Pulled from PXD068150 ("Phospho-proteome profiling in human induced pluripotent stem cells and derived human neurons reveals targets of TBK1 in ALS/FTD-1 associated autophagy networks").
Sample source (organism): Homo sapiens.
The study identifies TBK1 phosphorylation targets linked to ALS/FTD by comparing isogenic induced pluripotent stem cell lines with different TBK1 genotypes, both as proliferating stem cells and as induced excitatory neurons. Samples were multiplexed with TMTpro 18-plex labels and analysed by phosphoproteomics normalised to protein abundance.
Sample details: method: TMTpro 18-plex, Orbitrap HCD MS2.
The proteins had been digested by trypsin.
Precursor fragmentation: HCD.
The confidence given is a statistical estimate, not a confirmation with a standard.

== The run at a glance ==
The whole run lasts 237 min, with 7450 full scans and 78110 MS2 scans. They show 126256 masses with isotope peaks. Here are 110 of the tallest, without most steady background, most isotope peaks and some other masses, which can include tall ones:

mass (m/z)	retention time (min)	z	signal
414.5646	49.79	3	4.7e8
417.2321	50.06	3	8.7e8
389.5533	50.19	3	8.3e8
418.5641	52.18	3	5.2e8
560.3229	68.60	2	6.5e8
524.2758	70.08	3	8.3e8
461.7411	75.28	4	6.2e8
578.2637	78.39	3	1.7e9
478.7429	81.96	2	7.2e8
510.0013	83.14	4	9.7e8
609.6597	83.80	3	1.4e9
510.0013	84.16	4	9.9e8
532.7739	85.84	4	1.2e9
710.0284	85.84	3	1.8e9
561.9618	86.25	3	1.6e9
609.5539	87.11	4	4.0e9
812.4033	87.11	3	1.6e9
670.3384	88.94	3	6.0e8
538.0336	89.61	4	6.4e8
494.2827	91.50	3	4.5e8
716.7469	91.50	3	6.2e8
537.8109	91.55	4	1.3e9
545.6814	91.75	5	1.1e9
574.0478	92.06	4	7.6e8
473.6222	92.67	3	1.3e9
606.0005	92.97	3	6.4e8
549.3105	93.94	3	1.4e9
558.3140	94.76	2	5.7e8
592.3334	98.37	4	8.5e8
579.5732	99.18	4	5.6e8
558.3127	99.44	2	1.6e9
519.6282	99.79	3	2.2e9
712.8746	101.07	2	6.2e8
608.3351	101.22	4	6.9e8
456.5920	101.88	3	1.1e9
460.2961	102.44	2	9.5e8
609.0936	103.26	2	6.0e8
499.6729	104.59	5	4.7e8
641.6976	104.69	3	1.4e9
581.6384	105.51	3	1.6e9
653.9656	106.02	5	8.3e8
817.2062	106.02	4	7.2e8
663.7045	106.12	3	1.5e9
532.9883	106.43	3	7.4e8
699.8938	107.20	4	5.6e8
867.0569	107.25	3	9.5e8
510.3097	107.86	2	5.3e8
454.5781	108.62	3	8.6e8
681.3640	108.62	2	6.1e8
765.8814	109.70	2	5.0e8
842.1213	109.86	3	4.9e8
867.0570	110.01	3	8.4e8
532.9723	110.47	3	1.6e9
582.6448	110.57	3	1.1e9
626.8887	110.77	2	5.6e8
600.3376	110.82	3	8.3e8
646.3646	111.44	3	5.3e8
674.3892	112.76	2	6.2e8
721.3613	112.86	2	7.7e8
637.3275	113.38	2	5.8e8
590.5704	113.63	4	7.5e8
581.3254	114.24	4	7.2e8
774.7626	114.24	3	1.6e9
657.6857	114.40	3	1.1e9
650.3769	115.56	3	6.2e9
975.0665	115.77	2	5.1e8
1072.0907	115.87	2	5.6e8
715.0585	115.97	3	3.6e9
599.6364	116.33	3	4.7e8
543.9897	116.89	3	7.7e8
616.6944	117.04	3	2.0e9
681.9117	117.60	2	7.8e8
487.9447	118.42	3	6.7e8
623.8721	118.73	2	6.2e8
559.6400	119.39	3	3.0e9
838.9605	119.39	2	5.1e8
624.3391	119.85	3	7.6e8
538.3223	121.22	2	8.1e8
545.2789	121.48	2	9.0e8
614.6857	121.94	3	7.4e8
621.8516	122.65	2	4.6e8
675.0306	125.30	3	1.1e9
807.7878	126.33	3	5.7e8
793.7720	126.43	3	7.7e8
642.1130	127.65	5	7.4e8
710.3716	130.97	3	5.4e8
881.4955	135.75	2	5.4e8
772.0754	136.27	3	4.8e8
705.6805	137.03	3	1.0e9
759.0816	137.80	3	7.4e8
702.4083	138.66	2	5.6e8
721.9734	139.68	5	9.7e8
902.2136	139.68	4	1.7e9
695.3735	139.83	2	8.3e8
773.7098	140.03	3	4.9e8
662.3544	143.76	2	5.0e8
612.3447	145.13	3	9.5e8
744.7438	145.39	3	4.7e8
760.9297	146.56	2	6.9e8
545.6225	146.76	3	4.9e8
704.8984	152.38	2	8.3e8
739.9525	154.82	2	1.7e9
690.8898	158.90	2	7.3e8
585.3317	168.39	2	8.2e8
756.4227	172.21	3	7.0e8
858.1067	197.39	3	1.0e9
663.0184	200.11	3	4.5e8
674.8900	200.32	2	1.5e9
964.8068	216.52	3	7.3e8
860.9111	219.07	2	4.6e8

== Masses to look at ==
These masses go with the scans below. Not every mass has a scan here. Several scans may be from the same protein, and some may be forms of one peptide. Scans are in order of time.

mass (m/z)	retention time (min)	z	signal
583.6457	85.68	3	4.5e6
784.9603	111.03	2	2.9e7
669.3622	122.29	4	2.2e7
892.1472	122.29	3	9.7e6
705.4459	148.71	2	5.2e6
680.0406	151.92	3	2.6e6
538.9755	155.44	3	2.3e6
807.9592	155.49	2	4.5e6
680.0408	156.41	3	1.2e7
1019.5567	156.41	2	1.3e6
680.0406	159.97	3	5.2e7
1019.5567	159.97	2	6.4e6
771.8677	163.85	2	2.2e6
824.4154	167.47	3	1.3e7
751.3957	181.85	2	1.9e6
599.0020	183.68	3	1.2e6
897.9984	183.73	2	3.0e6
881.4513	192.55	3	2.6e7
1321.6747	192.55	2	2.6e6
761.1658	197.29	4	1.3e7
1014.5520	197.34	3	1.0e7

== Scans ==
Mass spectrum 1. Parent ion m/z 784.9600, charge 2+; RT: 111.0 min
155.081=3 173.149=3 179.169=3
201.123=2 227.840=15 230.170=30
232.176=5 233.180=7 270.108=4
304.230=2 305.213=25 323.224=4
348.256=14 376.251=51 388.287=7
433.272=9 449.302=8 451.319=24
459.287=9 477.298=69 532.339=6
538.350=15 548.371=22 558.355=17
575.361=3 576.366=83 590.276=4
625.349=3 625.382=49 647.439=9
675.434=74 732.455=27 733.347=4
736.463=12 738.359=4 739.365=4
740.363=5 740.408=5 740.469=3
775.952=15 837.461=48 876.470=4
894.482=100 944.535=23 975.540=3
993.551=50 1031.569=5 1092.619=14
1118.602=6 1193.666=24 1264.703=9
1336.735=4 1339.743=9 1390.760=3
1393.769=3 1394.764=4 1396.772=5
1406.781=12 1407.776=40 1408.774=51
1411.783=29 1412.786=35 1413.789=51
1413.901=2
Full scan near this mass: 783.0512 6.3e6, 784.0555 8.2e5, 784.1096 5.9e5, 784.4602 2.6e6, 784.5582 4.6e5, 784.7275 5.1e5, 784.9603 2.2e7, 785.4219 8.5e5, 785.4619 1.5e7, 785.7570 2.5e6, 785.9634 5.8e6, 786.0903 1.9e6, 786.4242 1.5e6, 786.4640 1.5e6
Fragment ions:
* 155.08 = internal GP
* 201.12 = internal TV
* 270.11 = internal GPD
* 305.21 = tag ion
* 348.26 = a1
* 376.25 = b1
* 449.30 = a2
* 451.32 = y1
* 459.29 = b2-H2O
* 477.30 = b2
* 538.35 = y2
* 548.37 = a3
* 558.36 = b3-H2O
* 576.37 = b3
* 625.38 = y3
* 647.44 = a4
* 675.43 = b4
* 732.46 = b5
* 740.41 = y4
* 775.95 = precursor-H2O++
* 837.46 = y5
* 876.47 = y6-H2O
* 894.48 = y6
* 944.54 = b7
* 975.54 = y7-H2O
* 993.55 = y7
* 1031.57 = b8
* 1092.62 = y8
* 1118.60 = b9
* 1193.67 = y9
Proposed peptide: (tmtpro)-ATVVGPDSSK(tmtpro) (prob. 99%)
Source protein: Protein RRP5 homolog (PDCD11, Q14690)

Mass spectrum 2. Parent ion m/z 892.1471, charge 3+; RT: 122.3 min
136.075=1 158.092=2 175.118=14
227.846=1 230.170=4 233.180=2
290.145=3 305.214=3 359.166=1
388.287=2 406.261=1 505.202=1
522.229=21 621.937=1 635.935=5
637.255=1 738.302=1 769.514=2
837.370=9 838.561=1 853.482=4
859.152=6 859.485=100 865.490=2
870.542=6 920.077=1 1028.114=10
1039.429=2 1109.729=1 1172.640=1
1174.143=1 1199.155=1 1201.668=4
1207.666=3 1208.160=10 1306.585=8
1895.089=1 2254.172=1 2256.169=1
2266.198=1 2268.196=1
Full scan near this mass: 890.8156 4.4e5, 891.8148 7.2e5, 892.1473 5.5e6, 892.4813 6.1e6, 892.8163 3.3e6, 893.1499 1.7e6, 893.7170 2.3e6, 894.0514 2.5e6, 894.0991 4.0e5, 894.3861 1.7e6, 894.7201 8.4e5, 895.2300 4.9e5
Fragment ions:
* 136.08 = Imm-Y
* 158.09 = y1-NH3
* 175.12 = y1
* 290.15 = y2
* 305.21 = tag ion
* 359.17 = y3-H3PO4
* 406.26 = b1
* 522.23 = y4-H3PO4
* 635.94 = b3++
* 637.26 = y5-H3PO4
* 738.30 = y6-H3PO4
* 769.51 = b6++
* 837.37 = y7-H3PO4
* 838.56 = b2
* 859.49 = precursor-H3PO4+++
* 870.54 = b8++
* 920.08 = b9++
* 1028.11 = b11++
* 1039.43 = y9-H3PO4
* 1201.67 = b14-H3PO4++
* 1306.59 = y12-H3PO4
Proposed peptide: (tmtpro)-TK(tmtpro)K(tmtpro)PGISDVTDYS(ph)DR (prob. 99%)
Source protein: Tyrosine-protein phosphatase non-receptor type 13 (PTPN13, Q12923)

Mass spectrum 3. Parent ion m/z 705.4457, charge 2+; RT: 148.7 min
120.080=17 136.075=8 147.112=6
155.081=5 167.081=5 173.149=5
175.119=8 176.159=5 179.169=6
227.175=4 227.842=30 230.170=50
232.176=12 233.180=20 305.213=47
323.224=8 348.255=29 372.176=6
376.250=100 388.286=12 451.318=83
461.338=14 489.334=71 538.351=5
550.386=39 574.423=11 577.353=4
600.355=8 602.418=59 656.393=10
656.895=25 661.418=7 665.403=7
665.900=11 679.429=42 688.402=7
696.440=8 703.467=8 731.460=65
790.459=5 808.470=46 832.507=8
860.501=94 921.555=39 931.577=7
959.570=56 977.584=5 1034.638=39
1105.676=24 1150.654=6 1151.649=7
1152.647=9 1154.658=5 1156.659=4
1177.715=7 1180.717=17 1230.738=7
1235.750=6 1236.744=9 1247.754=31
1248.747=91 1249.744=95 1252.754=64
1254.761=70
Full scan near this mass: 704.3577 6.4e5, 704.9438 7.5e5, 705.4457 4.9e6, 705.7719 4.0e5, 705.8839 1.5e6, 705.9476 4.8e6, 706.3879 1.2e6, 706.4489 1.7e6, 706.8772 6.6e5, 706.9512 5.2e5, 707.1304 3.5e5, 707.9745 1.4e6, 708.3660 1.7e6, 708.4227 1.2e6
Fragment ions:
* 227.18 = internal LL
* 305.21 = tag ion
* 348.26 = a1
* 372.18 = internal LEE
* 376.25 = b1
* 451.32 = y1
* 461.34 = a2
* 489.33 = b2
* 550.39 = y2
* 574.42 = a3
* 602.42 = b3
* 661.42 = y3-H2O
* 679.43 = y3
* 696.44 = precursor-H2O++
* 703.47 = a4
* 731.46 = b4
* 790.46 = y4-H2O
* 808.47 = y4
* 832.51 = a5
* 860.50 = b5
* 921.56 = y5
* 931.58 = a6
* 959.57 = b6
* 1034.64 = y6
Proposed peptide: (tmtpro)-ALLEEVK(tmtpro) (prob. 99%)
Source protein: KIF-binding protein (KIFBP, Q96EK5)

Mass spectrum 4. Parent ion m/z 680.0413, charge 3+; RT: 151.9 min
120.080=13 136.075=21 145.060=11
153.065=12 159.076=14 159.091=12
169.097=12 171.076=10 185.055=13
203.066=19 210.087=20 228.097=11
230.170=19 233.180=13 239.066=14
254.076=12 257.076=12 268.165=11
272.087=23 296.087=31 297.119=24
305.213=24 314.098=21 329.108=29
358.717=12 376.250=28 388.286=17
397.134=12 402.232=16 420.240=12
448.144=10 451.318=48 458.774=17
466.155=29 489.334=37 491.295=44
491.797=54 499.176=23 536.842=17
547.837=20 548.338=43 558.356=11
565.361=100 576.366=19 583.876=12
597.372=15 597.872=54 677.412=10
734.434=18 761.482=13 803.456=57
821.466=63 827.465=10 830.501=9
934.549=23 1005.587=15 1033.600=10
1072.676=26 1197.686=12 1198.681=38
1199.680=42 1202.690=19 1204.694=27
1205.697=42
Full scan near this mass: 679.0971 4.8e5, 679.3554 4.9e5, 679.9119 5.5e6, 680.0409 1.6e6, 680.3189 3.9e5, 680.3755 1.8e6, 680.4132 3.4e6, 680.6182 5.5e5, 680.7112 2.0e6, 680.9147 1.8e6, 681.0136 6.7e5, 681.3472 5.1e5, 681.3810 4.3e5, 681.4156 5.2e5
Fragment ions:
* 305.21 = tag ion
* 376.25 = b1
* 451.32 = y1
* 489.33 = b2
* 548.34 = y2-NH3
* 558.36 = b3-H2O
* 565.36 = y2
* 576.37 = b3
* 677.41 = b4
* 734.43 = b5
* 761.48 = y4-H3PO4
* 803.46 = b6-H2O
* 821.47 = b6
* 934.55 = b7
* 1005.59 = b8
Proposed peptide: (tmtpro)-AISTGSLASST(ph)LNK(tmtpro) (prob. 65%); alternatively (tmtpro)-AISTGSLASS(ph)TLNK(tmtpro) (prob. 20%); alternatively (tmtpro)-AISTGSLAS(ph)STLNK(tmtpro) (prob. 10%)
Source protein: Tyrosine-protein phosphatase non-receptor type 13 (PTPN13, Q12923)

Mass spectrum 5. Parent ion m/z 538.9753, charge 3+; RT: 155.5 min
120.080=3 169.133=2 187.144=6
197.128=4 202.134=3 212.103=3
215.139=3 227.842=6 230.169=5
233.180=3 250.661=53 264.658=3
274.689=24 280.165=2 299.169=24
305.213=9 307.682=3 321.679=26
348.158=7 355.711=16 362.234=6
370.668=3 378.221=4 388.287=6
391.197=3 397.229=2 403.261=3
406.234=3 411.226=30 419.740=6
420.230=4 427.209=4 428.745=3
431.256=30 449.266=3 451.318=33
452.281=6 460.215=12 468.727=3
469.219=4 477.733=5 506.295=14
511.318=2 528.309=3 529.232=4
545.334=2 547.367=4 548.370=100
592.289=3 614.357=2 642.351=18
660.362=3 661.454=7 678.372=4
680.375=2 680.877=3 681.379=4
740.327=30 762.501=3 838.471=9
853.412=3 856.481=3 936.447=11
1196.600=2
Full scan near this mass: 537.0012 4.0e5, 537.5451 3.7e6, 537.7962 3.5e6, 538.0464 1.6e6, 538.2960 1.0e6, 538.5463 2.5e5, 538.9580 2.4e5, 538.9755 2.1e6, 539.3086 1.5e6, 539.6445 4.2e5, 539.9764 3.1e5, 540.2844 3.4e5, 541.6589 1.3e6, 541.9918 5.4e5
Fragment ions:
* 187.14 = internal LT-CO
* 197.13 = internal LT-H2O
* 212.10 = internal PN
* 215.14 = internal LT
* 274.69 = y2++
* 305.21 = tag ion
* 362.23 = b1
* 431.26 = b2-H3PO4
* 451.32 = y1
* 528.31 = b3-H3PO4
* 529.23 = b2
* 548.37 = y2
* 642.35 = b4-H3PO4
* 661.45 = y3
* 740.33 = b4
* 762.50 = y4
* 853.41 = b5
* 856.48 = b6-H3PO4
* 936.45 = b6-H2O
Proposed peptide: (tmtpro)-GS(ph)PNLTLPK(tmtpro) (prob. 99%)
Source protein: Tyrosine-protein phosphatase non-receptor type 13 (PTPN13, Q12923)

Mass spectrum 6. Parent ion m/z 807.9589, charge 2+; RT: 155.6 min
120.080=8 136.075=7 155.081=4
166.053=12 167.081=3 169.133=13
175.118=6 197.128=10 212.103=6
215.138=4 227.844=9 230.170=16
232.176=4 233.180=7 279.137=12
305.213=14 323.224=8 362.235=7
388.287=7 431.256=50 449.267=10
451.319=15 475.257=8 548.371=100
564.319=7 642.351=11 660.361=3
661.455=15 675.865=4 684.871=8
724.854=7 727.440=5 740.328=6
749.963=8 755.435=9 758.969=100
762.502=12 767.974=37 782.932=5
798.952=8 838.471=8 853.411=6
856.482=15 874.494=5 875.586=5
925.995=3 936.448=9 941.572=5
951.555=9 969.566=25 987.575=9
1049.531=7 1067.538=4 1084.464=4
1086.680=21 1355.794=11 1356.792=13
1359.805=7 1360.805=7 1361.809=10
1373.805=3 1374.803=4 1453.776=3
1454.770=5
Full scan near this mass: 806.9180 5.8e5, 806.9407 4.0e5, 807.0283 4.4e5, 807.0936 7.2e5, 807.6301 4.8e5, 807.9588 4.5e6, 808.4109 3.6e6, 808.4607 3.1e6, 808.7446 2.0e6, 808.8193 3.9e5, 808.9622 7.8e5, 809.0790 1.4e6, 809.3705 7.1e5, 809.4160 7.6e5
The same neutral mass as scan 5, at another charge and at about the same time. Recurring here: scan 5's b1, b4, b5, y1, y2, y3 and y4.
Fragment ions:
* 197.13 = internal LT-H2O
* 212.10 = internal PN
* 215.14 = internal LT
* 305.21 = tag ion
* 362.24 = b1
* 431.26 = b2-H3PO4
* 451.32 = y1
* 548.37 = y2
* 642.35 = b4-H3PO4
* 661.46 = y3
* 740.33 = b4
* 755.44 = b5-H3PO4
* 758.97 = precursor-H3PO4++
* 762.50 = y4
* 798.95 = precursor-H2O++
* 853.41 = b5
* 856.48 = b6-H3PO4
* 875.59 = y5
* 936.45 = b6-H2O
* 969.57 = b7-H3PO4
* 1049.53 = b7-H2O
* 1067.54 = b7
* 1086.68 = y7
Proposed peptide: (tmtpro)-GS(ph)PNLTLPK(tmtpro) (prob. 99%)
Source protein: Tyrosine-protein phosphatase non-receptor type 13 (PTPN13, Q12923)

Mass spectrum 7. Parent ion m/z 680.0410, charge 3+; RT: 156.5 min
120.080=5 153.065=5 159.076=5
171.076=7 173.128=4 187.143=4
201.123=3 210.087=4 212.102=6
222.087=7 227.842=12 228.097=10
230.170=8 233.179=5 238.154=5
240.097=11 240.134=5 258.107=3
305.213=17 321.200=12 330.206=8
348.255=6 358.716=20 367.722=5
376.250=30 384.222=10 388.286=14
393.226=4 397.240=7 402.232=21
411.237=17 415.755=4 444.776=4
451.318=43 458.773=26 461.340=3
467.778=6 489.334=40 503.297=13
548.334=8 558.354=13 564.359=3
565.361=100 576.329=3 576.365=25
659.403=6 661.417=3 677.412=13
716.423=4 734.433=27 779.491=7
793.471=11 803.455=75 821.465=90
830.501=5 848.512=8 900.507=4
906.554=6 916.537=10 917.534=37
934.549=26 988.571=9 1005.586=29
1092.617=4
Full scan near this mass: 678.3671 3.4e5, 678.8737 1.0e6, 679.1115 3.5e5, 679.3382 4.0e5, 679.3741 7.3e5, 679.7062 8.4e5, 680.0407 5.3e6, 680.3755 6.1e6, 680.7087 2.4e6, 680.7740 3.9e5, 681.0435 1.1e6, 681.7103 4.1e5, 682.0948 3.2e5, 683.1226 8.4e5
Fragment ions:
* 159.08 = internal TG
* 173.13 = internal IS-CO
* 201.12 = internal IS
* 305.21 = tag ion
* 348.26 = a1
* 376.25 = b1
* 451.32 = y1
* 461.34 = a2
* 489.33 = b2
* 548.33 = y2-NH3
* 558.35 = b3-H2O
* 565.36 = y2
* 576.37 = b3
* 659.40 = b4-H2O
* 661.42 = y3-NH3
* 677.41 = b4
* 716.42 = b5-H2O
* 734.43 = b5
* 779.49 = y4
* 793.47 = a6
* 803.46 = b6-H2O
* 821.47 = b6
* 848.51 = y5-H3PO4
* 906.55 = a7
* 916.54 = b7-H2O
* 934.55 = b7
* 1005.59 = b8
* 1092.62 = b9
Proposed peptide: (tmtpro)-AISTGSLASS(ph)TLNK(tmtpro) (prob. 95%)
Source protein: Tyrosine-protein phosphatase non-receptor type 13 (PTPN13, Q12923)

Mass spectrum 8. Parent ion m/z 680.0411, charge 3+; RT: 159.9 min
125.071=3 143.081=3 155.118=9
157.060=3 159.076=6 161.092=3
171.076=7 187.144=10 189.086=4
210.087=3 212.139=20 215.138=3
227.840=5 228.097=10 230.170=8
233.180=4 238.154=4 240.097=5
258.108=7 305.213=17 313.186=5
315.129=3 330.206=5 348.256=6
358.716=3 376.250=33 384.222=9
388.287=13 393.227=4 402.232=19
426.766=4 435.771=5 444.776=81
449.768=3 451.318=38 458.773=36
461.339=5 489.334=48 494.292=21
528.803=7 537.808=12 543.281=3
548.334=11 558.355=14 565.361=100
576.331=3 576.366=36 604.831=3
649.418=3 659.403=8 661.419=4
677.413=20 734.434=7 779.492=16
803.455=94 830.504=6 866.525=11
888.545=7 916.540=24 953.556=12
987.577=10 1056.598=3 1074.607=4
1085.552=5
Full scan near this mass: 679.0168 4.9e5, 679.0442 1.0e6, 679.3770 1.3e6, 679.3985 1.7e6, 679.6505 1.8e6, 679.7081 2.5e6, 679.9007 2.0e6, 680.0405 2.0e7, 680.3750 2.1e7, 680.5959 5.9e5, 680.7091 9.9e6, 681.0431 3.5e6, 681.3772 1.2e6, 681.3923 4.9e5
The same precursor as scan 7, but 3 min later. A modification may sit on another residue here, which would move the fragments between the two sites. The peaks in common include scan 7's b1, b2, b3, b4, b5, y1, y2 and y4.
Fragment ions:
* 159.08 = internal TG
* 161.09 = internal ST-CO
* 171.08 = internal ST-H2O
* 187.14 = internal TL-CO
* 189.09 = internal ST
* 215.14 = internal TL
* 305.21 = tag ion
* 348.26 = a1
* 376.25 = b1
* 451.32 = y1
* 461.34 = a2
* 489.33 = b2
* 548.33 = y2-NH3
* 558.36 = b3-H2O
* 565.36 = y2
* 576.37 = b3
* 649.42 = a4
* 659.40 = b4-H2O
* 661.42 = y3-NH3
* 677.41 = b4
* 734.43 = b5
* 779.49 = y4
* 803.46 = b6-H3PO4
* 866.53 = y5
* 916.54 = b7-H3PO4
* 953.56 = y6
* 987.58 = b8-H3PO4
* 1074.61 = b9-H3PO4
* 1085.55 = b8
Proposed peptide: (tmtpro)-AISTGS(ph)LASSTLNK(tmtpro) (prob. 99%)
Source protein: Tyrosine-protein phosphatase non-receptor type 13 (PTPN13, Q12923)

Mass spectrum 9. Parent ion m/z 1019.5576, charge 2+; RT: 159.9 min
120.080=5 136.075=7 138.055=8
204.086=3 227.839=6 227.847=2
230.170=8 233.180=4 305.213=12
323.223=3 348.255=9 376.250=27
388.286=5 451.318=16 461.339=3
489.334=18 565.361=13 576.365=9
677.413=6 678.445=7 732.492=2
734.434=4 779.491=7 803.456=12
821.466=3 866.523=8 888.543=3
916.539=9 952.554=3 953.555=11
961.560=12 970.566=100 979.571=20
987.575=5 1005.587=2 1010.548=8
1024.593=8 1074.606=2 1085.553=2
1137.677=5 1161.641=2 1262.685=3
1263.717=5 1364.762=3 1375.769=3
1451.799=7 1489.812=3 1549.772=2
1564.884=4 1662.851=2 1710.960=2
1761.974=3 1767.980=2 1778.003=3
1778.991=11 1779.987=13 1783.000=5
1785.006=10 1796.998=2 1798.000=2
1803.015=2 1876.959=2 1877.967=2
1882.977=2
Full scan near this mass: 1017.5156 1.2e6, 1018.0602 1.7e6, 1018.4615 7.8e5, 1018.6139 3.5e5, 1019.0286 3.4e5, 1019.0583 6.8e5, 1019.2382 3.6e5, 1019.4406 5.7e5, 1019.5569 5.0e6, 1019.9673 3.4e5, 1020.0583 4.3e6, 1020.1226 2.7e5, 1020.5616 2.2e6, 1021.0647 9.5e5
The same neutral mass as scan 7, at another charge, but 3 min later. A modification may sit on another residue here, which would move the fragments between the two sites. The peaks in common include that scan's b1, b2, b3, b4, b5, y1, y2 and y4.
Fragment ions:
* 305.21 = tag ion
* 348.26 = a1
* 376.25 = b1
* 451.32 = y1
* 461.34 = a2
* 489.33 = b2
* 565.36 = y2
* 576.37 = b3
* 677.41 = b4
* 678.45 = y3
* 734.43 = b5
* 779.49 = y4
* 803.46 = b6-H3PO4
* 866.52 = y5
* 916.54 = b7-H3PO4
* 953.56 = y6
* 970.57 = precursor-H3PO4++
* 987.58 = b8-H3PO4
* 1010.55 = precursor-H2O++
* 1024.59 = y7
* 1074.61 = b9-H3PO4
* 1085.55 = b8
* 1137.68 = y8
* 1161.64 = b10-H3PO4
* 1262.69 = b11-H3PO4
* 1263.72 = y10-H3PO4
* 1364.76 = y11-H3PO4
* 1375.77 = b12-H3PO4
* 1451.80 = y12-H3PO4
* 1489.81 = b13-H3PO4
* 1549.77 = y12
* 1564.88 = y13-H3PO4
* 1662.85 = y13
Proposed peptide: (tmtpro)-AISTGS(ph)LASSTLNK(tmtpro) (prob. 99%)
Source protein: Tyrosine-protein phosphatase non-receptor type 13 (PTPN13, Q12923)

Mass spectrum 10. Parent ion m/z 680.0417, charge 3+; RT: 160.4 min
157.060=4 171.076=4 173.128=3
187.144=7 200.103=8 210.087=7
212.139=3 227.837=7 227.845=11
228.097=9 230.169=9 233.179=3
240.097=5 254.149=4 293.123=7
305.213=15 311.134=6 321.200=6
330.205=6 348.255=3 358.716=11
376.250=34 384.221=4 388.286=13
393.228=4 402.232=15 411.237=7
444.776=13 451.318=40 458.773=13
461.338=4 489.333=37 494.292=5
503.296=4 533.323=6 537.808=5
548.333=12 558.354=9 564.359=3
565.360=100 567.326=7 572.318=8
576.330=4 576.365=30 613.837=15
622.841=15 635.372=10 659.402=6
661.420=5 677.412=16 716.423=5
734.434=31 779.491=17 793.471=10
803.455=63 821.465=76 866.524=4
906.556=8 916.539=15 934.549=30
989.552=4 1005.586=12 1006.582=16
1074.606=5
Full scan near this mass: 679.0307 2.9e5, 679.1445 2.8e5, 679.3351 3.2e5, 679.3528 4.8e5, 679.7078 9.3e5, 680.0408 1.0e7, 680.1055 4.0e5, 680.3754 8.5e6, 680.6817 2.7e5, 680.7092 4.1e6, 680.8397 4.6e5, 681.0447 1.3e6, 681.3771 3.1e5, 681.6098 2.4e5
Same precursor as scan 8. A modification may sit on another residue here, which would move the fragments between the two sites. Shared peaks include scan 8's b2, b3, b4, b5, y1, y2, y4 and y5.
Fragment ions:
* 305.21 = tag ion
* 348.26 = a1
* 376.25 = b1
* 451.32 = y1
* 461.34 = a2
* 489.33 = b2
* 548.33 = y2-NH3
* 558.35 = b3-H2O
* 565.36 = y2
* 576.37 = b3
* 659.40 = b4-H2O
* 661.42 = y3-NH3
* 677.41 = b4
* 716.42 = b5-H2O
* 734.43 = b5
* 779.49 = y4
* 793.47 = a6
* 803.46 = b6-H2O
* 821.47 = b6
* 866.52 = y5
* 906.56 = a7
* 916.54 = b7-H2O
* 934.55 = b7
* 1005.59 = b8
* 1006.58 = y7-H3PO4
* 1074.61 = b9-H3PO4
Proposed peptide: (tmtpro)-AISTGSLAS(ph)STLNK(tmtpro) (prob. 98%)
Source protein: Tyrosine-protein phosphatase non-receptor type 13 (PTPN13, Q12923)

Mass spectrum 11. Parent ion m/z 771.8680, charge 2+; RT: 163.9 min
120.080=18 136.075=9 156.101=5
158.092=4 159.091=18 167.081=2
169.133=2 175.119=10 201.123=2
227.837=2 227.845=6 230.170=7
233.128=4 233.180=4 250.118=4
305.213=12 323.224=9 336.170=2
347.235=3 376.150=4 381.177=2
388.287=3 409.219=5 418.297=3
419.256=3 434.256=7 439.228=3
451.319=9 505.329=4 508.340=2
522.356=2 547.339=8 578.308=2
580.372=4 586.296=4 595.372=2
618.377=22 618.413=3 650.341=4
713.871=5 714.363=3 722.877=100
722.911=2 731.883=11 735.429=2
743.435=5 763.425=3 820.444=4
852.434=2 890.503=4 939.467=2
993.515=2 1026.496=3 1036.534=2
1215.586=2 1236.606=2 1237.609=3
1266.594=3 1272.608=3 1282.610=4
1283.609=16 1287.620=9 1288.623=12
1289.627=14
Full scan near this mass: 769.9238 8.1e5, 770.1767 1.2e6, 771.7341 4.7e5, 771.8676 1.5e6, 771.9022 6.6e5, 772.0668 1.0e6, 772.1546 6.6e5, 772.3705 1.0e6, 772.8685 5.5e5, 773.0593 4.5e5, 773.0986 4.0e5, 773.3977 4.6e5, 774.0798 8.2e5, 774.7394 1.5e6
Fragment ions:
* 120.08 = Imm-F
* 158.09 = y1-NH3
* 175.12 = y1
* 305.21 = tag ion
* 409.22 = y3
* 419.26 = b1
* 650.34 = b4
* 722.88 = precursor-H3PO4++
* 735.43 = a5
* 763.43 = b5
* 820.44 = b6
* 852.43 = y8-H3PO4
* 939.47 = y9-H3PO4
* 1026.50 = y10-H3PO4
* 1036.53 = b8-H3PO4
Proposed peptide: (tmtpro)-NSSGLGFS(ph)FSR (prob. 98%)
Source protein: Tyrosine-protein phosphatase non-receptor type 13 (PTPN13, Q12923)

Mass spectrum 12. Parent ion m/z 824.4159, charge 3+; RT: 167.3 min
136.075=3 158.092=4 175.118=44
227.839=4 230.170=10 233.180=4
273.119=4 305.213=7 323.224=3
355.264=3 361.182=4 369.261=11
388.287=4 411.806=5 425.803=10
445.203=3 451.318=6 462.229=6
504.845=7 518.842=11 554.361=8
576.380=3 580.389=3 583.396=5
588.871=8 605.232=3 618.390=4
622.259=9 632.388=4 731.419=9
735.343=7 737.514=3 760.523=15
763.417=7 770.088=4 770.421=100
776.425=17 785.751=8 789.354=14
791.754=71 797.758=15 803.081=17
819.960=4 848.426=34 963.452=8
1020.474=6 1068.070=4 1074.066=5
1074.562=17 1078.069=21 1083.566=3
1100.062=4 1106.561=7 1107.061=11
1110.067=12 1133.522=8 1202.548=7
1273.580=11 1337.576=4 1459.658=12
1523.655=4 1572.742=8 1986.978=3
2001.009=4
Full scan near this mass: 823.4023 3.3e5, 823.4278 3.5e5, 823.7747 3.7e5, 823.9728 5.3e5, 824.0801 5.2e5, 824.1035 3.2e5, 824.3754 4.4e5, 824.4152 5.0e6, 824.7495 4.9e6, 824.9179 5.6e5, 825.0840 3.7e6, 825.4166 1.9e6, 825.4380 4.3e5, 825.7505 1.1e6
Fragment ions:
* 158.09 = y1-NH3
* 175.12 = y1
* 273.12 = y2-NH3
* 305.21 = tag ion
* 361.18 = y3
* 369.26 = b1++
* 425.80 = b2++
* 445.20 = y4-NH3
* 462.23 = y4
* 518.84 = b3++
* 554.36 = b4++
* 588.87 = b5-H3PO4++
* 605.23 = y5-NH3
* 622.26 = y5
* 632.39 = b6-H3PO4++
* 735.34 = y6
* 737.51 = b1
* 763.42 = b8-H3PO4++
* 791.75 = precursor-H3PO4+++
* 803.08 = precursor-CH4SO+++
* 819.96 = b9-H3PO4++
* 848.43 = y7
* 963.45 = y8
* 1133.52 = y10-CH4SO
* 1337.58 = y12-H3PO4
* 1523.66 = y13-H3PO4
Proposed peptide: (tmtpro)-K(tmtpro)IWAS(ph)SM(ox)DLLC(cam)TADR (prob. 90%); alternatively (tmtpro)-K(tmtpro)IWASS(ph)M(ox)DLLC(cam)TADR (prob. 5%)
Source protein: Tyrosine-protein phosphatase non-receptor type 13 (PTPN13, Q12923)

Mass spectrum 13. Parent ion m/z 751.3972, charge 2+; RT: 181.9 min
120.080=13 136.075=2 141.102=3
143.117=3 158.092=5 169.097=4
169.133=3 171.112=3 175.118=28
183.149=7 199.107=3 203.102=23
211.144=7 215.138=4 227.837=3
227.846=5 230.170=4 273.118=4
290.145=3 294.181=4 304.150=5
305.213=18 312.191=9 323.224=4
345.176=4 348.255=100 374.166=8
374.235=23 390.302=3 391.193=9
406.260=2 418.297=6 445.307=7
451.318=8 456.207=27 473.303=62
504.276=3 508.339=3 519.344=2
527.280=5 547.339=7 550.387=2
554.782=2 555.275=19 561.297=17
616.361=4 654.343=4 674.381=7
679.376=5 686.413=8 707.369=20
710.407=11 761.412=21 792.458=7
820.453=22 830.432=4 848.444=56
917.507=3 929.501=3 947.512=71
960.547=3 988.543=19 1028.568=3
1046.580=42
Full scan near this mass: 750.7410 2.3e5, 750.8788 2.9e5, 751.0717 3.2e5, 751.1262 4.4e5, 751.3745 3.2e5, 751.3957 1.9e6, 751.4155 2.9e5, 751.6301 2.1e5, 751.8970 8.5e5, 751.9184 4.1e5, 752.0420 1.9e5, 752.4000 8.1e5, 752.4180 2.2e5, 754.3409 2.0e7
Fragment ions:
* 143.12 = internal LG-CO
* 158.09 = y1-NH3
* 171.11 = internal LG
* 175.12 = y1
* 215.14 = internal IT
* 273.12 = y2-NH3
* 290.15 = y2
* 305.21 = tag ion
* 345.18 = internal SSLG
* 374.17 = y3-NH3
* 391.19 = y3
* 456.21 = b1
* 504.28 = y4
* 527.28 = a2
* 555.28 = b2
* 561.30 = y5
* 654.34 = b3
* 674.38 = y6
* 761.41 = y7
* 830.43 = y8-H2O
* 848.44 = y8
* 929.50 = y9-H2O
* 947.51 = y9
* 1028.57 = y10-H2O
* 1046.58 = y10
Proposed peptide: (tmtpro)-C(triox)VVSSLGITDR (prob. 90%)
Source protein: Protein RRP5 homolog (PDCD11, Q14690)

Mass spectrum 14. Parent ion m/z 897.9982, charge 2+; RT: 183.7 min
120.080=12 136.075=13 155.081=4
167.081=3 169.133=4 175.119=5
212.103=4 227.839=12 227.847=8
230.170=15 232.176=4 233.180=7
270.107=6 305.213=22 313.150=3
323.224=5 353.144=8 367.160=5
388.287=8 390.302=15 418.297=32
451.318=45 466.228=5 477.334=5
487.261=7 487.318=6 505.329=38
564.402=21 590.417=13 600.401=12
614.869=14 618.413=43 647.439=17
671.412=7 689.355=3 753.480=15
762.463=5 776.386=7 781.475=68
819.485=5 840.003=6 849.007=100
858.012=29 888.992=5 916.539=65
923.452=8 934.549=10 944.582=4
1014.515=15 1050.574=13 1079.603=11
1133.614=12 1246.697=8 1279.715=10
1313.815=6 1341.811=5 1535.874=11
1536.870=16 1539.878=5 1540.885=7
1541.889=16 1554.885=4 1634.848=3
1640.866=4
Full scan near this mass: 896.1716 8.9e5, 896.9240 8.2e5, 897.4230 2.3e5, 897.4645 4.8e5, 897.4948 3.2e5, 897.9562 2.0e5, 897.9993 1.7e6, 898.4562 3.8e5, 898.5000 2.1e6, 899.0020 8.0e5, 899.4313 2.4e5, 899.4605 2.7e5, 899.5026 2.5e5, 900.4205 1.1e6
Fragment ions:
* 136.08 = Imm-Y
* 155.08 = internal PG
* 270.11 = internal PGD
* 305.21 = tag ion
* 390.30 = a1
* 418.30 = b1
* 451.32 = y1
* 477.33 = a2
* 487.32 = b2-H2O
* 505.33 = b2
* 564.40 = y2
* 590.42 = a3
* 600.40 = b3-H2O
* 618.41 = b3
* 647.44 = y3-H3PO4
* 689.36 = y9++
* 753.48 = a4
* 762.46 = y4-H3PO4
* 781.48 = b4
* 819.49 = y5-H3PO4
* 849.01 = precursor-H3PO4++
* 888.99 = precursor-H2O++
* 916.54 = y6-H3PO4
* 1014.52 = y6
* 1050.57 = b7
* 1079.60 = y7-H3PO4
* 1133.61 = b8-H3PO4
* 1246.70 = b9-H3PO4
* 1279.72 = y9-H3PO4
Proposed peptide: (tmtpro)-LSLYPGDT(ph)IK(tmtpro) (prob. 99%)
Source protein: Tyrosine-protein phosphatase non-receptor type 13 (PTPN13, Q12923)

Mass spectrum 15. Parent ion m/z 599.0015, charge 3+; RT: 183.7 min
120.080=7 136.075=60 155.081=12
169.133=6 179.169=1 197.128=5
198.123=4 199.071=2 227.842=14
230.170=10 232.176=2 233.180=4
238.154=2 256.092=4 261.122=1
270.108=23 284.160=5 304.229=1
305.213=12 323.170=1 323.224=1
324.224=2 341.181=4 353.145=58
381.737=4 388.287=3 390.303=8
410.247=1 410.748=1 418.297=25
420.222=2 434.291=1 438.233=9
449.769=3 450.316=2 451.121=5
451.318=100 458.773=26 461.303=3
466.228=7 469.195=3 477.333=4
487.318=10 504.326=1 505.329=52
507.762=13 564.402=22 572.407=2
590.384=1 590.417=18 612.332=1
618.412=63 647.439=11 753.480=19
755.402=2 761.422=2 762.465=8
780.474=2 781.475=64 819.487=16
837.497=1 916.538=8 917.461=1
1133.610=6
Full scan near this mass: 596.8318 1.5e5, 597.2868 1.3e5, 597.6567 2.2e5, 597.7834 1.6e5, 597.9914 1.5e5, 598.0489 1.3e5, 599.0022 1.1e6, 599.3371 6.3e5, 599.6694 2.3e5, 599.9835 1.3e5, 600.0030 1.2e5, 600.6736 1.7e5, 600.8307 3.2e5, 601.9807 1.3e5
Same neutral mass as scan 14, at another charge and at about the same time. Shared peaks include that scan's b1, b2, b3, b4, y1 and y2.
Fragment ions:
* 136.08 = Imm-Y
* 155.08 = internal PG
* 261.12 = internal YP
* 270.11 = internal PGD
* 305.21 = tag ion
* 324.22 = y3-H3PO4++
* 381.74 = y4-H3PO4++
* 390.30 = a1
* 410.25 = y5-H3PO4++
* 418.30 = b1
* 434.29 = y1-NH3
* 451.12 = internal PGDT(ph)
* 451.32 = y1
* 458.77 = y6-H3PO4++
* 477.33 = a2
* 487.32 = b2-H2O
* 505.33 = b2
* 507.76 = y6++
* 564.40 = y2
* 590.42 = a3
* 618.41 = b3
* 647.44 = y3-H3PO4
* 753.48 = a4
* 762.47 = y4-H3PO4
* 781.48 = b4
* 819.49 = y5-H3PO4
* 916.54 = y6-H3PO4
* 917.46 = y5
* 1133.61 = b8-H3PO4
Proposed peptide: (tmtpro)-LSLYPGDT(ph)IK(tmtpro) (prob. 99%)
Source protein: Tyrosine-protein phosphatase non-receptor type 13 (PTPN13, Q12923)

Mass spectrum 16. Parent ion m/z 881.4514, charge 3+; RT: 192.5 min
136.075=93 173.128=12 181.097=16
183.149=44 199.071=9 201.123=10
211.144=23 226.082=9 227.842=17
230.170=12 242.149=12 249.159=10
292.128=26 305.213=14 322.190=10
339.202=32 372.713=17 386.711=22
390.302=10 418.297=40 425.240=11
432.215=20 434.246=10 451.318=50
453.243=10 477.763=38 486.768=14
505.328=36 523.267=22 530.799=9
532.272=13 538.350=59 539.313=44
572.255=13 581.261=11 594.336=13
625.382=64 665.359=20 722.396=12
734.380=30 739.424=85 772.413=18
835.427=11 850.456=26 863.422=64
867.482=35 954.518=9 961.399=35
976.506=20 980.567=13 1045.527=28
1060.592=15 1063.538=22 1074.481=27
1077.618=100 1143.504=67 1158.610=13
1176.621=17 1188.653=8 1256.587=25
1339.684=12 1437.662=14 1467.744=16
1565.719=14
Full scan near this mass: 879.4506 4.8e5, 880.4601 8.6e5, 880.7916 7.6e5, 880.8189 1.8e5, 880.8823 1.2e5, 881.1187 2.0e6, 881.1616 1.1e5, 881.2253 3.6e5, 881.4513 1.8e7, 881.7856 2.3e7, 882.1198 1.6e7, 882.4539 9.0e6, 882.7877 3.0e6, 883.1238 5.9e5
Fragment ions:
* 136.08 = Imm-Y
* 173.13 = internal LS-CO
* 183.15 = internal PL-CO
* 201.12 = internal LS
* 211.14 = internal PL
* 242.15 = internal LQ
* 292.13 = internal YQ
* 305.21 = tag ion
* 339.20 = internal QPL
* 390.30 = a1
* 418.30 = b1
* 425.24 = y5-H2O++
* 434.25 = y5++
* 451.32 = y1
* 453.24 = internal PLQN
* 505.33 = b2
* 530.80 = y7-NH3++
* 538.35 = y2
* 539.31 = y7++
* 594.34 = y8-H2O++
* 625.38 = y3
* 665.36 = b3
* 722.40 = y4-NH3
* 734.38 = b4-H3PO4
* 739.42 = y4
* 850.46 = y5-NH3
* 863.42 = b5-H3PO4
* 867.48 = y5
* 961.40 = b5
* 976.51 = b6-H3PO4
* 980.57 = y6
* 1060.59 = y7-NH3
* 1063.54 = b7-H3PO4
* 1074.48 = b6
* 1077.62 = y7
* 1143.50 = b7-H2O
* 1176.62 = b8-H3PO4
* 1188.65 = y8-NH3
* 1256.59 = b8-H2O
* 1339.68 = b9-H3PO4
* 1437.66 = b9
* 1467.74 = b10-H3PO4
* 1565.72 = b10
Proposed peptide: (tmtpro)-LSC(cam)S(ph)ELSLYQPLQNSSK(tmtpro) (prob. 99%)
Source protein: Tyrosine-protein phosphatase non-receptor type 13 (PTPN13, Q12923)

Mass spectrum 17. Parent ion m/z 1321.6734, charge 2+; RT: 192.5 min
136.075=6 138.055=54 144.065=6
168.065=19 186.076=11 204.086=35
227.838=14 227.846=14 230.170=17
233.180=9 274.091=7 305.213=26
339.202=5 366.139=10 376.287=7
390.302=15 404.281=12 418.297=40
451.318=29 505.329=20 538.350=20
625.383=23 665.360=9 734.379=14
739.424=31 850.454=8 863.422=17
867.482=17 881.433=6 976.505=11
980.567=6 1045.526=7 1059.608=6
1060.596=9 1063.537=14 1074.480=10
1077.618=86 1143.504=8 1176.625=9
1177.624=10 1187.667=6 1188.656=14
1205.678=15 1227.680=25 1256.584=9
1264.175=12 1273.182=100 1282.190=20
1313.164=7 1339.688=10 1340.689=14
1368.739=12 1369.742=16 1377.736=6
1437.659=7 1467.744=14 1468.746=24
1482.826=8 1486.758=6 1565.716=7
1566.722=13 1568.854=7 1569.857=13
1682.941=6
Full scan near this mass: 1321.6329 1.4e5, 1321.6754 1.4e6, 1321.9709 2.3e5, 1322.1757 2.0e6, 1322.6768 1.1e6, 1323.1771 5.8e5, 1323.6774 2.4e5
Same neutral mass as scan 16, in a different charge state and at about the same time. The peaks in common include scan 16's b10, y1, y2, y3, y4, y5, y6 and y7.
Fragment ions:
* 136.08 = Imm-Y
* 305.21 = tag ion
* 339.20 = internal QPL
* 390.30 = a1
* 418.30 = b1
* 451.32 = y1
* 505.33 = b2
* 538.35 = y2
* 625.38 = y3
* 665.36 = b3
* 734.38 = b4-H3PO4
* 739.42 = y4
* 850.45 = y5-NH3
* 863.42 = b5-H3PO4
* 867.48 = y5
* 976.51 = b6-H3PO4
* 980.57 = y6
* 1059.61 = y7-H2O
* 1060.60 = y7-NH3
* 1063.54 = b7-H3PO4
* 1074.48 = b6
* 1077.62 = y7
* 1143.50 = b7-H2O
* 1176.63 = b8-H3PO4
* 1177.62 = b8-H3PO4 isotope
* 1187.67 = y8-H2O
* 1188.66 = y8-NH3
* 1205.68 = y8
* 1256.58 = b8-H2O
* 1313.16 = precursor-NH3++
* 1339.69 = b9-H3PO4
* 1340.69 = b9-H3PO4 isotope
* 1368.74 = y9
* 1369.74 = y9 isotope
* 1437.66 = b9
* 1467.74 = b10-H3PO4
* 1468.75 = b10-H3PO4 isotope
* 1565.72 = b10
* 1566.72 = b10 isotope
* 1568.85 = y11
* 1569.86 = y11 isotope
Proposed peptide: (tmtpro)-LSC(cam)S(ph)ELSLYQPLQNSSK(tmtpro) (prob. 99%)
Source protein: Tyrosine-protein phosphatase non-receptor type 13 (PTPN13, Q12923)

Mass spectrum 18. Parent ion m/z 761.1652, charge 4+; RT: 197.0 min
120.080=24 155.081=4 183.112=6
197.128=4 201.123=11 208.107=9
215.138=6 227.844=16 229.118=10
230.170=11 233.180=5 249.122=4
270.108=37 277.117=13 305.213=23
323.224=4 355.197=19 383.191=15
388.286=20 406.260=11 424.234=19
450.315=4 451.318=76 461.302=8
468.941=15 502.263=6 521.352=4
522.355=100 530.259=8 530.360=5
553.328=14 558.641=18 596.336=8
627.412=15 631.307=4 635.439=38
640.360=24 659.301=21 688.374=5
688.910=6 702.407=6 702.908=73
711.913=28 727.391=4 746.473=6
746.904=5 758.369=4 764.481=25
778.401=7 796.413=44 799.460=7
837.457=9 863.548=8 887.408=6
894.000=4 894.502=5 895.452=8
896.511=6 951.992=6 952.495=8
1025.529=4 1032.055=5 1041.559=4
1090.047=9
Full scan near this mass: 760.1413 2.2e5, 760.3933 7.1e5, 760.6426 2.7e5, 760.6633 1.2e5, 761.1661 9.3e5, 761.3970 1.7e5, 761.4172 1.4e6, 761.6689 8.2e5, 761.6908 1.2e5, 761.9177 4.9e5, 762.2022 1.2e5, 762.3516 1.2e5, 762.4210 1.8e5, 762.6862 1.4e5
Fragment ions:
* 120.08 = Imm-F
* 155.08 = internal PG
* 201.12 = internal DI-CO
* 229.12 = internal DI
* 249.12 = internal FE-CO
* 270.11 = internal PGD
* 277.12 = internal FE
* 305.21 = tag ion
* 383.19 = internal PGDI
* 406.26 = b1
* 451.32 = y1
* 522.36 = y2
* 530.26 = internal PGDIF
* 530.36 = internal PK(tmtpro)
* 553.33 = b2
* 627.41 = internal PPK(tmtpro)
* 635.44 = y3
* 640.36 = b3
* 659.30 = internal PGDIFE
* 702.41 = internal K(tmtpro)PGD
* 711.91 = b8-H3PO4++
* 727.39 = b4
* 746.47 = y4-H2O
* 764.48 = y4
* 796.41 = b5-H3PO4
* 799.46 = internal PK(tmtpro)PGD
* 863.55 = y5
* 895.45 = b11++
* 896.51 = internal PPK(tmtpro)PGD
* 951.99 = b12++
* 952.50 = b12++ isotope
* 1025.53 = b13++
* 1090.05 = b14++
Proposed peptide: (tmtpro)-TFSSS(ph)PPK(tmtpro)PGDIFEVELAK(tmtpro) (prob. 95%)
Source protein: Tyrosine-protein phosphatase non-receptor type 13 (PTPN13, Q12923)

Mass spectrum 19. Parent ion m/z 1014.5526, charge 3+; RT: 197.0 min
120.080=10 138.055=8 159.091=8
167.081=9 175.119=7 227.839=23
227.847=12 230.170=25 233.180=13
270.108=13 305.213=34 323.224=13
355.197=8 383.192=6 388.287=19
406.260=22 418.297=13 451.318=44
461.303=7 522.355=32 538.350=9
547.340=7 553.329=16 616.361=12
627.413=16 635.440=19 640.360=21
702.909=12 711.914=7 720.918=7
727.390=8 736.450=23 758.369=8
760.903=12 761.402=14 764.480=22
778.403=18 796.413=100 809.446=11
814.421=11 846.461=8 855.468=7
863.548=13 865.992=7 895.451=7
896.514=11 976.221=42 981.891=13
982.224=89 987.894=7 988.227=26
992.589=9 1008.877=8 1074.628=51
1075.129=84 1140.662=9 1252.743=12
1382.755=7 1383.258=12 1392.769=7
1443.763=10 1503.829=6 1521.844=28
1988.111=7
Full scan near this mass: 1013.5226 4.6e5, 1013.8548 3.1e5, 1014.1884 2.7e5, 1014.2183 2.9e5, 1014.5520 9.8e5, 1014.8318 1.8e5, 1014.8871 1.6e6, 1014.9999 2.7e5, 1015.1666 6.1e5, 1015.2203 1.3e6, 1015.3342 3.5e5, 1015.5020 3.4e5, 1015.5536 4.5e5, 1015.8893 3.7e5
The same neutral mass as scan 18, at another charge and at about the same time. The peaks in common include scan 18's b3, b4, b11++, y1, y2, y3, y4 and y5.
Fragment ions:
* 120.08 = Imm-F
* 270.11 = internal PGD
* 305.21 = tag ion
* 383.19 = internal PGDI
* 406.26 = b1
* 451.32 = y1
* 522.36 = y2
* 553.33 = b2
* 627.41 = internal PPK(tmtpro)
* 635.44 = y3
* 640.36 = b3
* 711.91 = b8-H3PO4++
* 727.39 = b4
* 760.90 = b8++
* 761.40 = b8++ isotope
* 764.48 = y4
* 796.41 = b5-H3PO4
* 846.46 = b11-H3PO4++
* 863.55 = y5
* 895.45 = b11++
* 896.51 = internal PPK(tmtpro)PGD
* 981.89 = precursor-H3PO4+++
* 992.59 = y6
* 1008.88 = precursor-NH3+++
* 1074.63 = y14++
* 1075.13 = y14++ isotope
* 1252.74 = y8
* 1503.83 = y11-H2O
* 1521.84 = y11
Proposed peptide: (tmtpro)-TFSSS(ph)PPK(tmtpro)PGDIFEVELAK(tmtpro) (prob. 98%)
Source protein: Tyrosine-protein phosphatase non-receptor type 13 (PTPN13, Q12923)

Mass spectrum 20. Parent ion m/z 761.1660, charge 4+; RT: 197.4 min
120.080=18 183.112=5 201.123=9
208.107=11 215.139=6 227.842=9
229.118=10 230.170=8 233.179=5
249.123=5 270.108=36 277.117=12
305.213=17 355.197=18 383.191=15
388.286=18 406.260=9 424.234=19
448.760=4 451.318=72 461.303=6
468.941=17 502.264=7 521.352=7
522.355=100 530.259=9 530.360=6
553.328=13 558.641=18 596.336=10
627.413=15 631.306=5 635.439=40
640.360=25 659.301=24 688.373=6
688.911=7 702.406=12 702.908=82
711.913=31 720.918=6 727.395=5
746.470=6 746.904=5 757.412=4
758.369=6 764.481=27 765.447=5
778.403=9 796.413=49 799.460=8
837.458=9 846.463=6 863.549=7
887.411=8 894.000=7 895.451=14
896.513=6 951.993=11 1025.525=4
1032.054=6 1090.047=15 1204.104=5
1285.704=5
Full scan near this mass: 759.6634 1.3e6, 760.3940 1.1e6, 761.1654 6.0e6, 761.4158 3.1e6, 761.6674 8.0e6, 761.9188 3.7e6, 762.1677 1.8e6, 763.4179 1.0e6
The same neutral mass as scan 19, in a different charge state and at about the same time. Shared peaks include that scan's b3, b4, b11++, y1, y2, y3, y4 and y5.
Fragment ions:
* 120.08 = Imm-F
* 201.12 = internal DI-CO
* 229.12 = internal DI
* 249.12 = internal FE-CO
* 270.11 = internal PGD
* 277.12 = internal FE
* 305.21 = tag ion
* 383.19 = internal PGDI
* 406.26 = b1
* 451.32 = y1
* 522.36 = y2
* 530.26 = internal PGDIF
* 530.36 = internal PK(tmtpro)
* 553.33 = b2
* 627.41 = internal PPK(tmtpro)
* 635.44 = y3
* 640.36 = b3
* 659.30 = internal PGDIFE
* 702.41 = internal K(tmtpro)PGD
* 711.91 = b8-H3PO4++
* 727.40 = b4
* 746.47 = y4-H2O
* 764.48 = y4
* 796.41 = b5-H3PO4
* 799.46 = internal PK(tmtpro)PGD
* 846.46 = b11-H3PO4++
* 863.55 = y5
* 895.45 = b11++
* 896.51 = internal PPK(tmtpro)PGD
* 951.99 = b12++
* 1025.53 = b13++
* 1090.05 = b14++
* 1204.10 = b16++
Proposed peptide: (tmtpro)-TFSSS(ph)PPK(tmtpro)PGDIFEVELAK(tmtpro) (prob. 90%); alternatively (tmtpro)-TFSS(ph)SPPK(tmtpro)PGDIFEVELAK(tmtpro) (prob. 5%)
Source protein: Tyrosine-protein phosphatase non-receptor type 13 (PTPN13, Q12923)

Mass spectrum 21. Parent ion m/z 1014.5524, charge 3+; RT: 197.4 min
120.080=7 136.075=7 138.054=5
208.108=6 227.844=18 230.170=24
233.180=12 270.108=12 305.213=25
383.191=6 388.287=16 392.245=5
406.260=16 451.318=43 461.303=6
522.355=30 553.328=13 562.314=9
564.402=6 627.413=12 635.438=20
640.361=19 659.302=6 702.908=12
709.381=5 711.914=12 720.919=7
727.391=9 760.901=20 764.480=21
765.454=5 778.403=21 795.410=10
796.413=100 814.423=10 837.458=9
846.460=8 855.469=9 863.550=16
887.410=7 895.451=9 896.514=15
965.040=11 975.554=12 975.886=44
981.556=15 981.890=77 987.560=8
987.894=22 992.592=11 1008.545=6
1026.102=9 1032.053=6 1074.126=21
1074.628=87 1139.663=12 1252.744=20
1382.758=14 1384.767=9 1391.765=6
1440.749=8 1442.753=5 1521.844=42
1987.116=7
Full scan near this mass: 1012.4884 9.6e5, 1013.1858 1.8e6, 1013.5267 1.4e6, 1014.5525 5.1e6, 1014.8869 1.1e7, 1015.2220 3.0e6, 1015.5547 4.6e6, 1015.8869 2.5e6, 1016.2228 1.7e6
The same neutral mass as scan 20, in a different charge state and at about the same time. The peaks in common include scan 20's b3, b4, b11++, y1, y2, y3, y4 and y5.
Fragment ions:
* 120.08 = Imm-F
* 270.11 = internal PGD
* 305.21 = tag ion
* 383.19 = internal PGDI
* 406.26 = b1
* 451.32 = y1
* 522.36 = y2
* 553.33 = b2
* 627.41 = internal PPK(tmtpro)
* 635.44 = y3
* 640.36 = b3
* 659.30 = internal PGDIFE
* 709.38 = b4-H2O
* 711.91 = b8-H3PO4++
* 727.39 = b4
* 760.90 = b8++
* 764.48 = y4
* 796.41 = b5-H3PO4
* 846.46 = b11-H3PO4++
* 863.55 = y5
* 895.45 = b11++
* 896.51 = internal PPK(tmtpro)PGD
* 981.89 = precursor-H3PO4+++
* 992.59 = y6
* 1008.55 = precursor-H2O+++
* 1026.10 = y13++
* 1074.63 = y14++
* 1139.66 = y7
* 1252.74 = y8
* 1521.84 = y11
Proposed peptide: (tmtpro)-TFSSS(ph)PPK(tmtpro)PGDIFEVELAK(tmtpro) (prob. 98%)
Source protein: Tyrosine-protein phosphatase non-receptor type 13 (PTPN13, Q12923)

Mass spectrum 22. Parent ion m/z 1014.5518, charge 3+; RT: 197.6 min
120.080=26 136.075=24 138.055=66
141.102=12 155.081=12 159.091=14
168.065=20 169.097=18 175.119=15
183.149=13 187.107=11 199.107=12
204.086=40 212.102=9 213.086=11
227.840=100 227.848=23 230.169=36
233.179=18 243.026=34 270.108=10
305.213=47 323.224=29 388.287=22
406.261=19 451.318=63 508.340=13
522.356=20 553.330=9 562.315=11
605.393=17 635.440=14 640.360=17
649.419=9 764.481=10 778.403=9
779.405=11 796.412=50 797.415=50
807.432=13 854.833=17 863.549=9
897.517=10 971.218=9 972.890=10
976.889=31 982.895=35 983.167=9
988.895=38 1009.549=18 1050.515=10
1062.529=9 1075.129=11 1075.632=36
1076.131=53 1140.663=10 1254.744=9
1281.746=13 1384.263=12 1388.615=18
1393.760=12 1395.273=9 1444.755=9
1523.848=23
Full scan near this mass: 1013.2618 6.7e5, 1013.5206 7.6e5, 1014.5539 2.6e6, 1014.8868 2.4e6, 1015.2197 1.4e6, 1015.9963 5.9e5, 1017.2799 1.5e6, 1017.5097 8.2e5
Same neutral mass as scan 20, in a different charge state and at about the same time. Shared peaks include that scan's b1, b2, b3, y1, y2, y3, y4 and y5.
Fragment ions:
* 120.08 = Imm-F
* 305.21 = tag ion
* 406.26 = b1
* 451.32 = y1
* 522.36 = y2
* 553.33 = b2
* 635.44 = y3
* 640.36 = b3
* 764.48 = y4
* 796.41 = b5-H3PO4
* 797.42 = b5-H3PO4 isotope
* 863.55 = y5
Proposed peptide: (tmtpro)-TFSSS(ph)PPK(tmtpro)PGDIFEVELAK(tmtpro) (prob. 75%); alternatively (tmtpro)-TFSS(ph)SPPK(tmtpro)PGDIFEVELAK(tmtpro) (prob. 25%)
Source protein: Tyrosine-protein phosphatase non-receptor type 13 (PTPN13, Q12923)

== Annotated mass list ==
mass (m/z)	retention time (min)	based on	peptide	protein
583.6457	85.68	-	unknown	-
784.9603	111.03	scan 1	(tmtpro)-ATVVGPDSSK(tmtpro)	PDCD11
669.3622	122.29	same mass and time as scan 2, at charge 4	(tmtpro)-TK(tmtpro)K(tmtpro)PGISDVTDYS(ph)DR	PTPN13
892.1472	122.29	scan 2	(tmtpro)-TK(tmtpro)K(tmtpro)PGISDVTDYS(ph)DR	PTPN13
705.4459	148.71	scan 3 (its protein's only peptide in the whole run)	(tmtpro)-ALLEEVK(tmtpro)	KIFBP (rests on one peptide)
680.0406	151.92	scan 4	(tmtpro)-AISTGSLASST(ph)LNK(tmtpro) (site uncertain)	PTPN13
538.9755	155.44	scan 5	(tmtpro)-GS(ph)PNLTLPK(tmtpro)	PTPN13
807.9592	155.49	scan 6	(tmtpro)-GS(ph)PNLTLPK(tmtpro)	PTPN13
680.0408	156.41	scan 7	(tmtpro)-AISTGSLASS(ph)TLNK(tmtpro)	PTPN13
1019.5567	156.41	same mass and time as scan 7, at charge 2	(tmtpro)-AISTGSLASS(ph)TLNK(tmtpro)	PTPN13
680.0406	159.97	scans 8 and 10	(tmtpro)-AISTGS(ph)LASSTLNK(tmtpro)	PTPN13
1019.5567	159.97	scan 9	(tmtpro)-AISTGS(ph)LASSTLNK(tmtpro)	PTPN13
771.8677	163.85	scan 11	(tmtpro)-NSSGLGFS(ph)FSR	PTPN13
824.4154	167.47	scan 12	(tmtpro)-K(tmtpro)IWAS(ph)SM(ox)DLLC(cam)TADR (site uncertain)	PTPN13
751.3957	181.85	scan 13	(tmtpro)-C(triox)VVSSLGITDR	PDCD11
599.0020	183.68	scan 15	(tmtpro)-LSLYPGDT(ph)IK(tmtpro)	PTPN13
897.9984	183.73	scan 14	(tmtpro)-LSLYPGDT(ph)IK(tmtpro)	PTPN13
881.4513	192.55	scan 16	(tmtpro)-LSC(cam)S(ph)ELSLYQPLQNSSK(tmtpro)	PTPN13
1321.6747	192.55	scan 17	(tmtpro)-LSC(cam)S(ph)ELSLYQPLQNSSK(tmtpro)	PTPN13
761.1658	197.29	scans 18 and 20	(tmtpro)-TFSSS(ph)PPK(tmtpro)PGDIFEVELAK(tmtpro)	PTPN13
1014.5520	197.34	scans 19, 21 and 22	(tmtpro)-TFSSS(ph)PPK(tmtpro)PGDIFEVELAK(tmtpro)	PTPN13

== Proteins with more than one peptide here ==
- Scans 1 and 13: 2 peptides of Protein RRP5 homolog (PDCD11, Q14690). These scans cover residues 151-161 and 1205-1214 of its 1871 residues.
- Scans 2, 4, 5, 6, 7, 8, 9, 10, 11, 12, 14, 15, 16, 17, 18, 19, 20, 21 and 22: 8 peptides of Tyrosine-protein phosphatase non-receptor type 13 (PTPN13, Q12923). These scans cover residues 297-311, 501-510, 906-919, 935-951, 1304-1318, 1355-1373, 1507-1517 and 2031-2039 of its 2485 residues.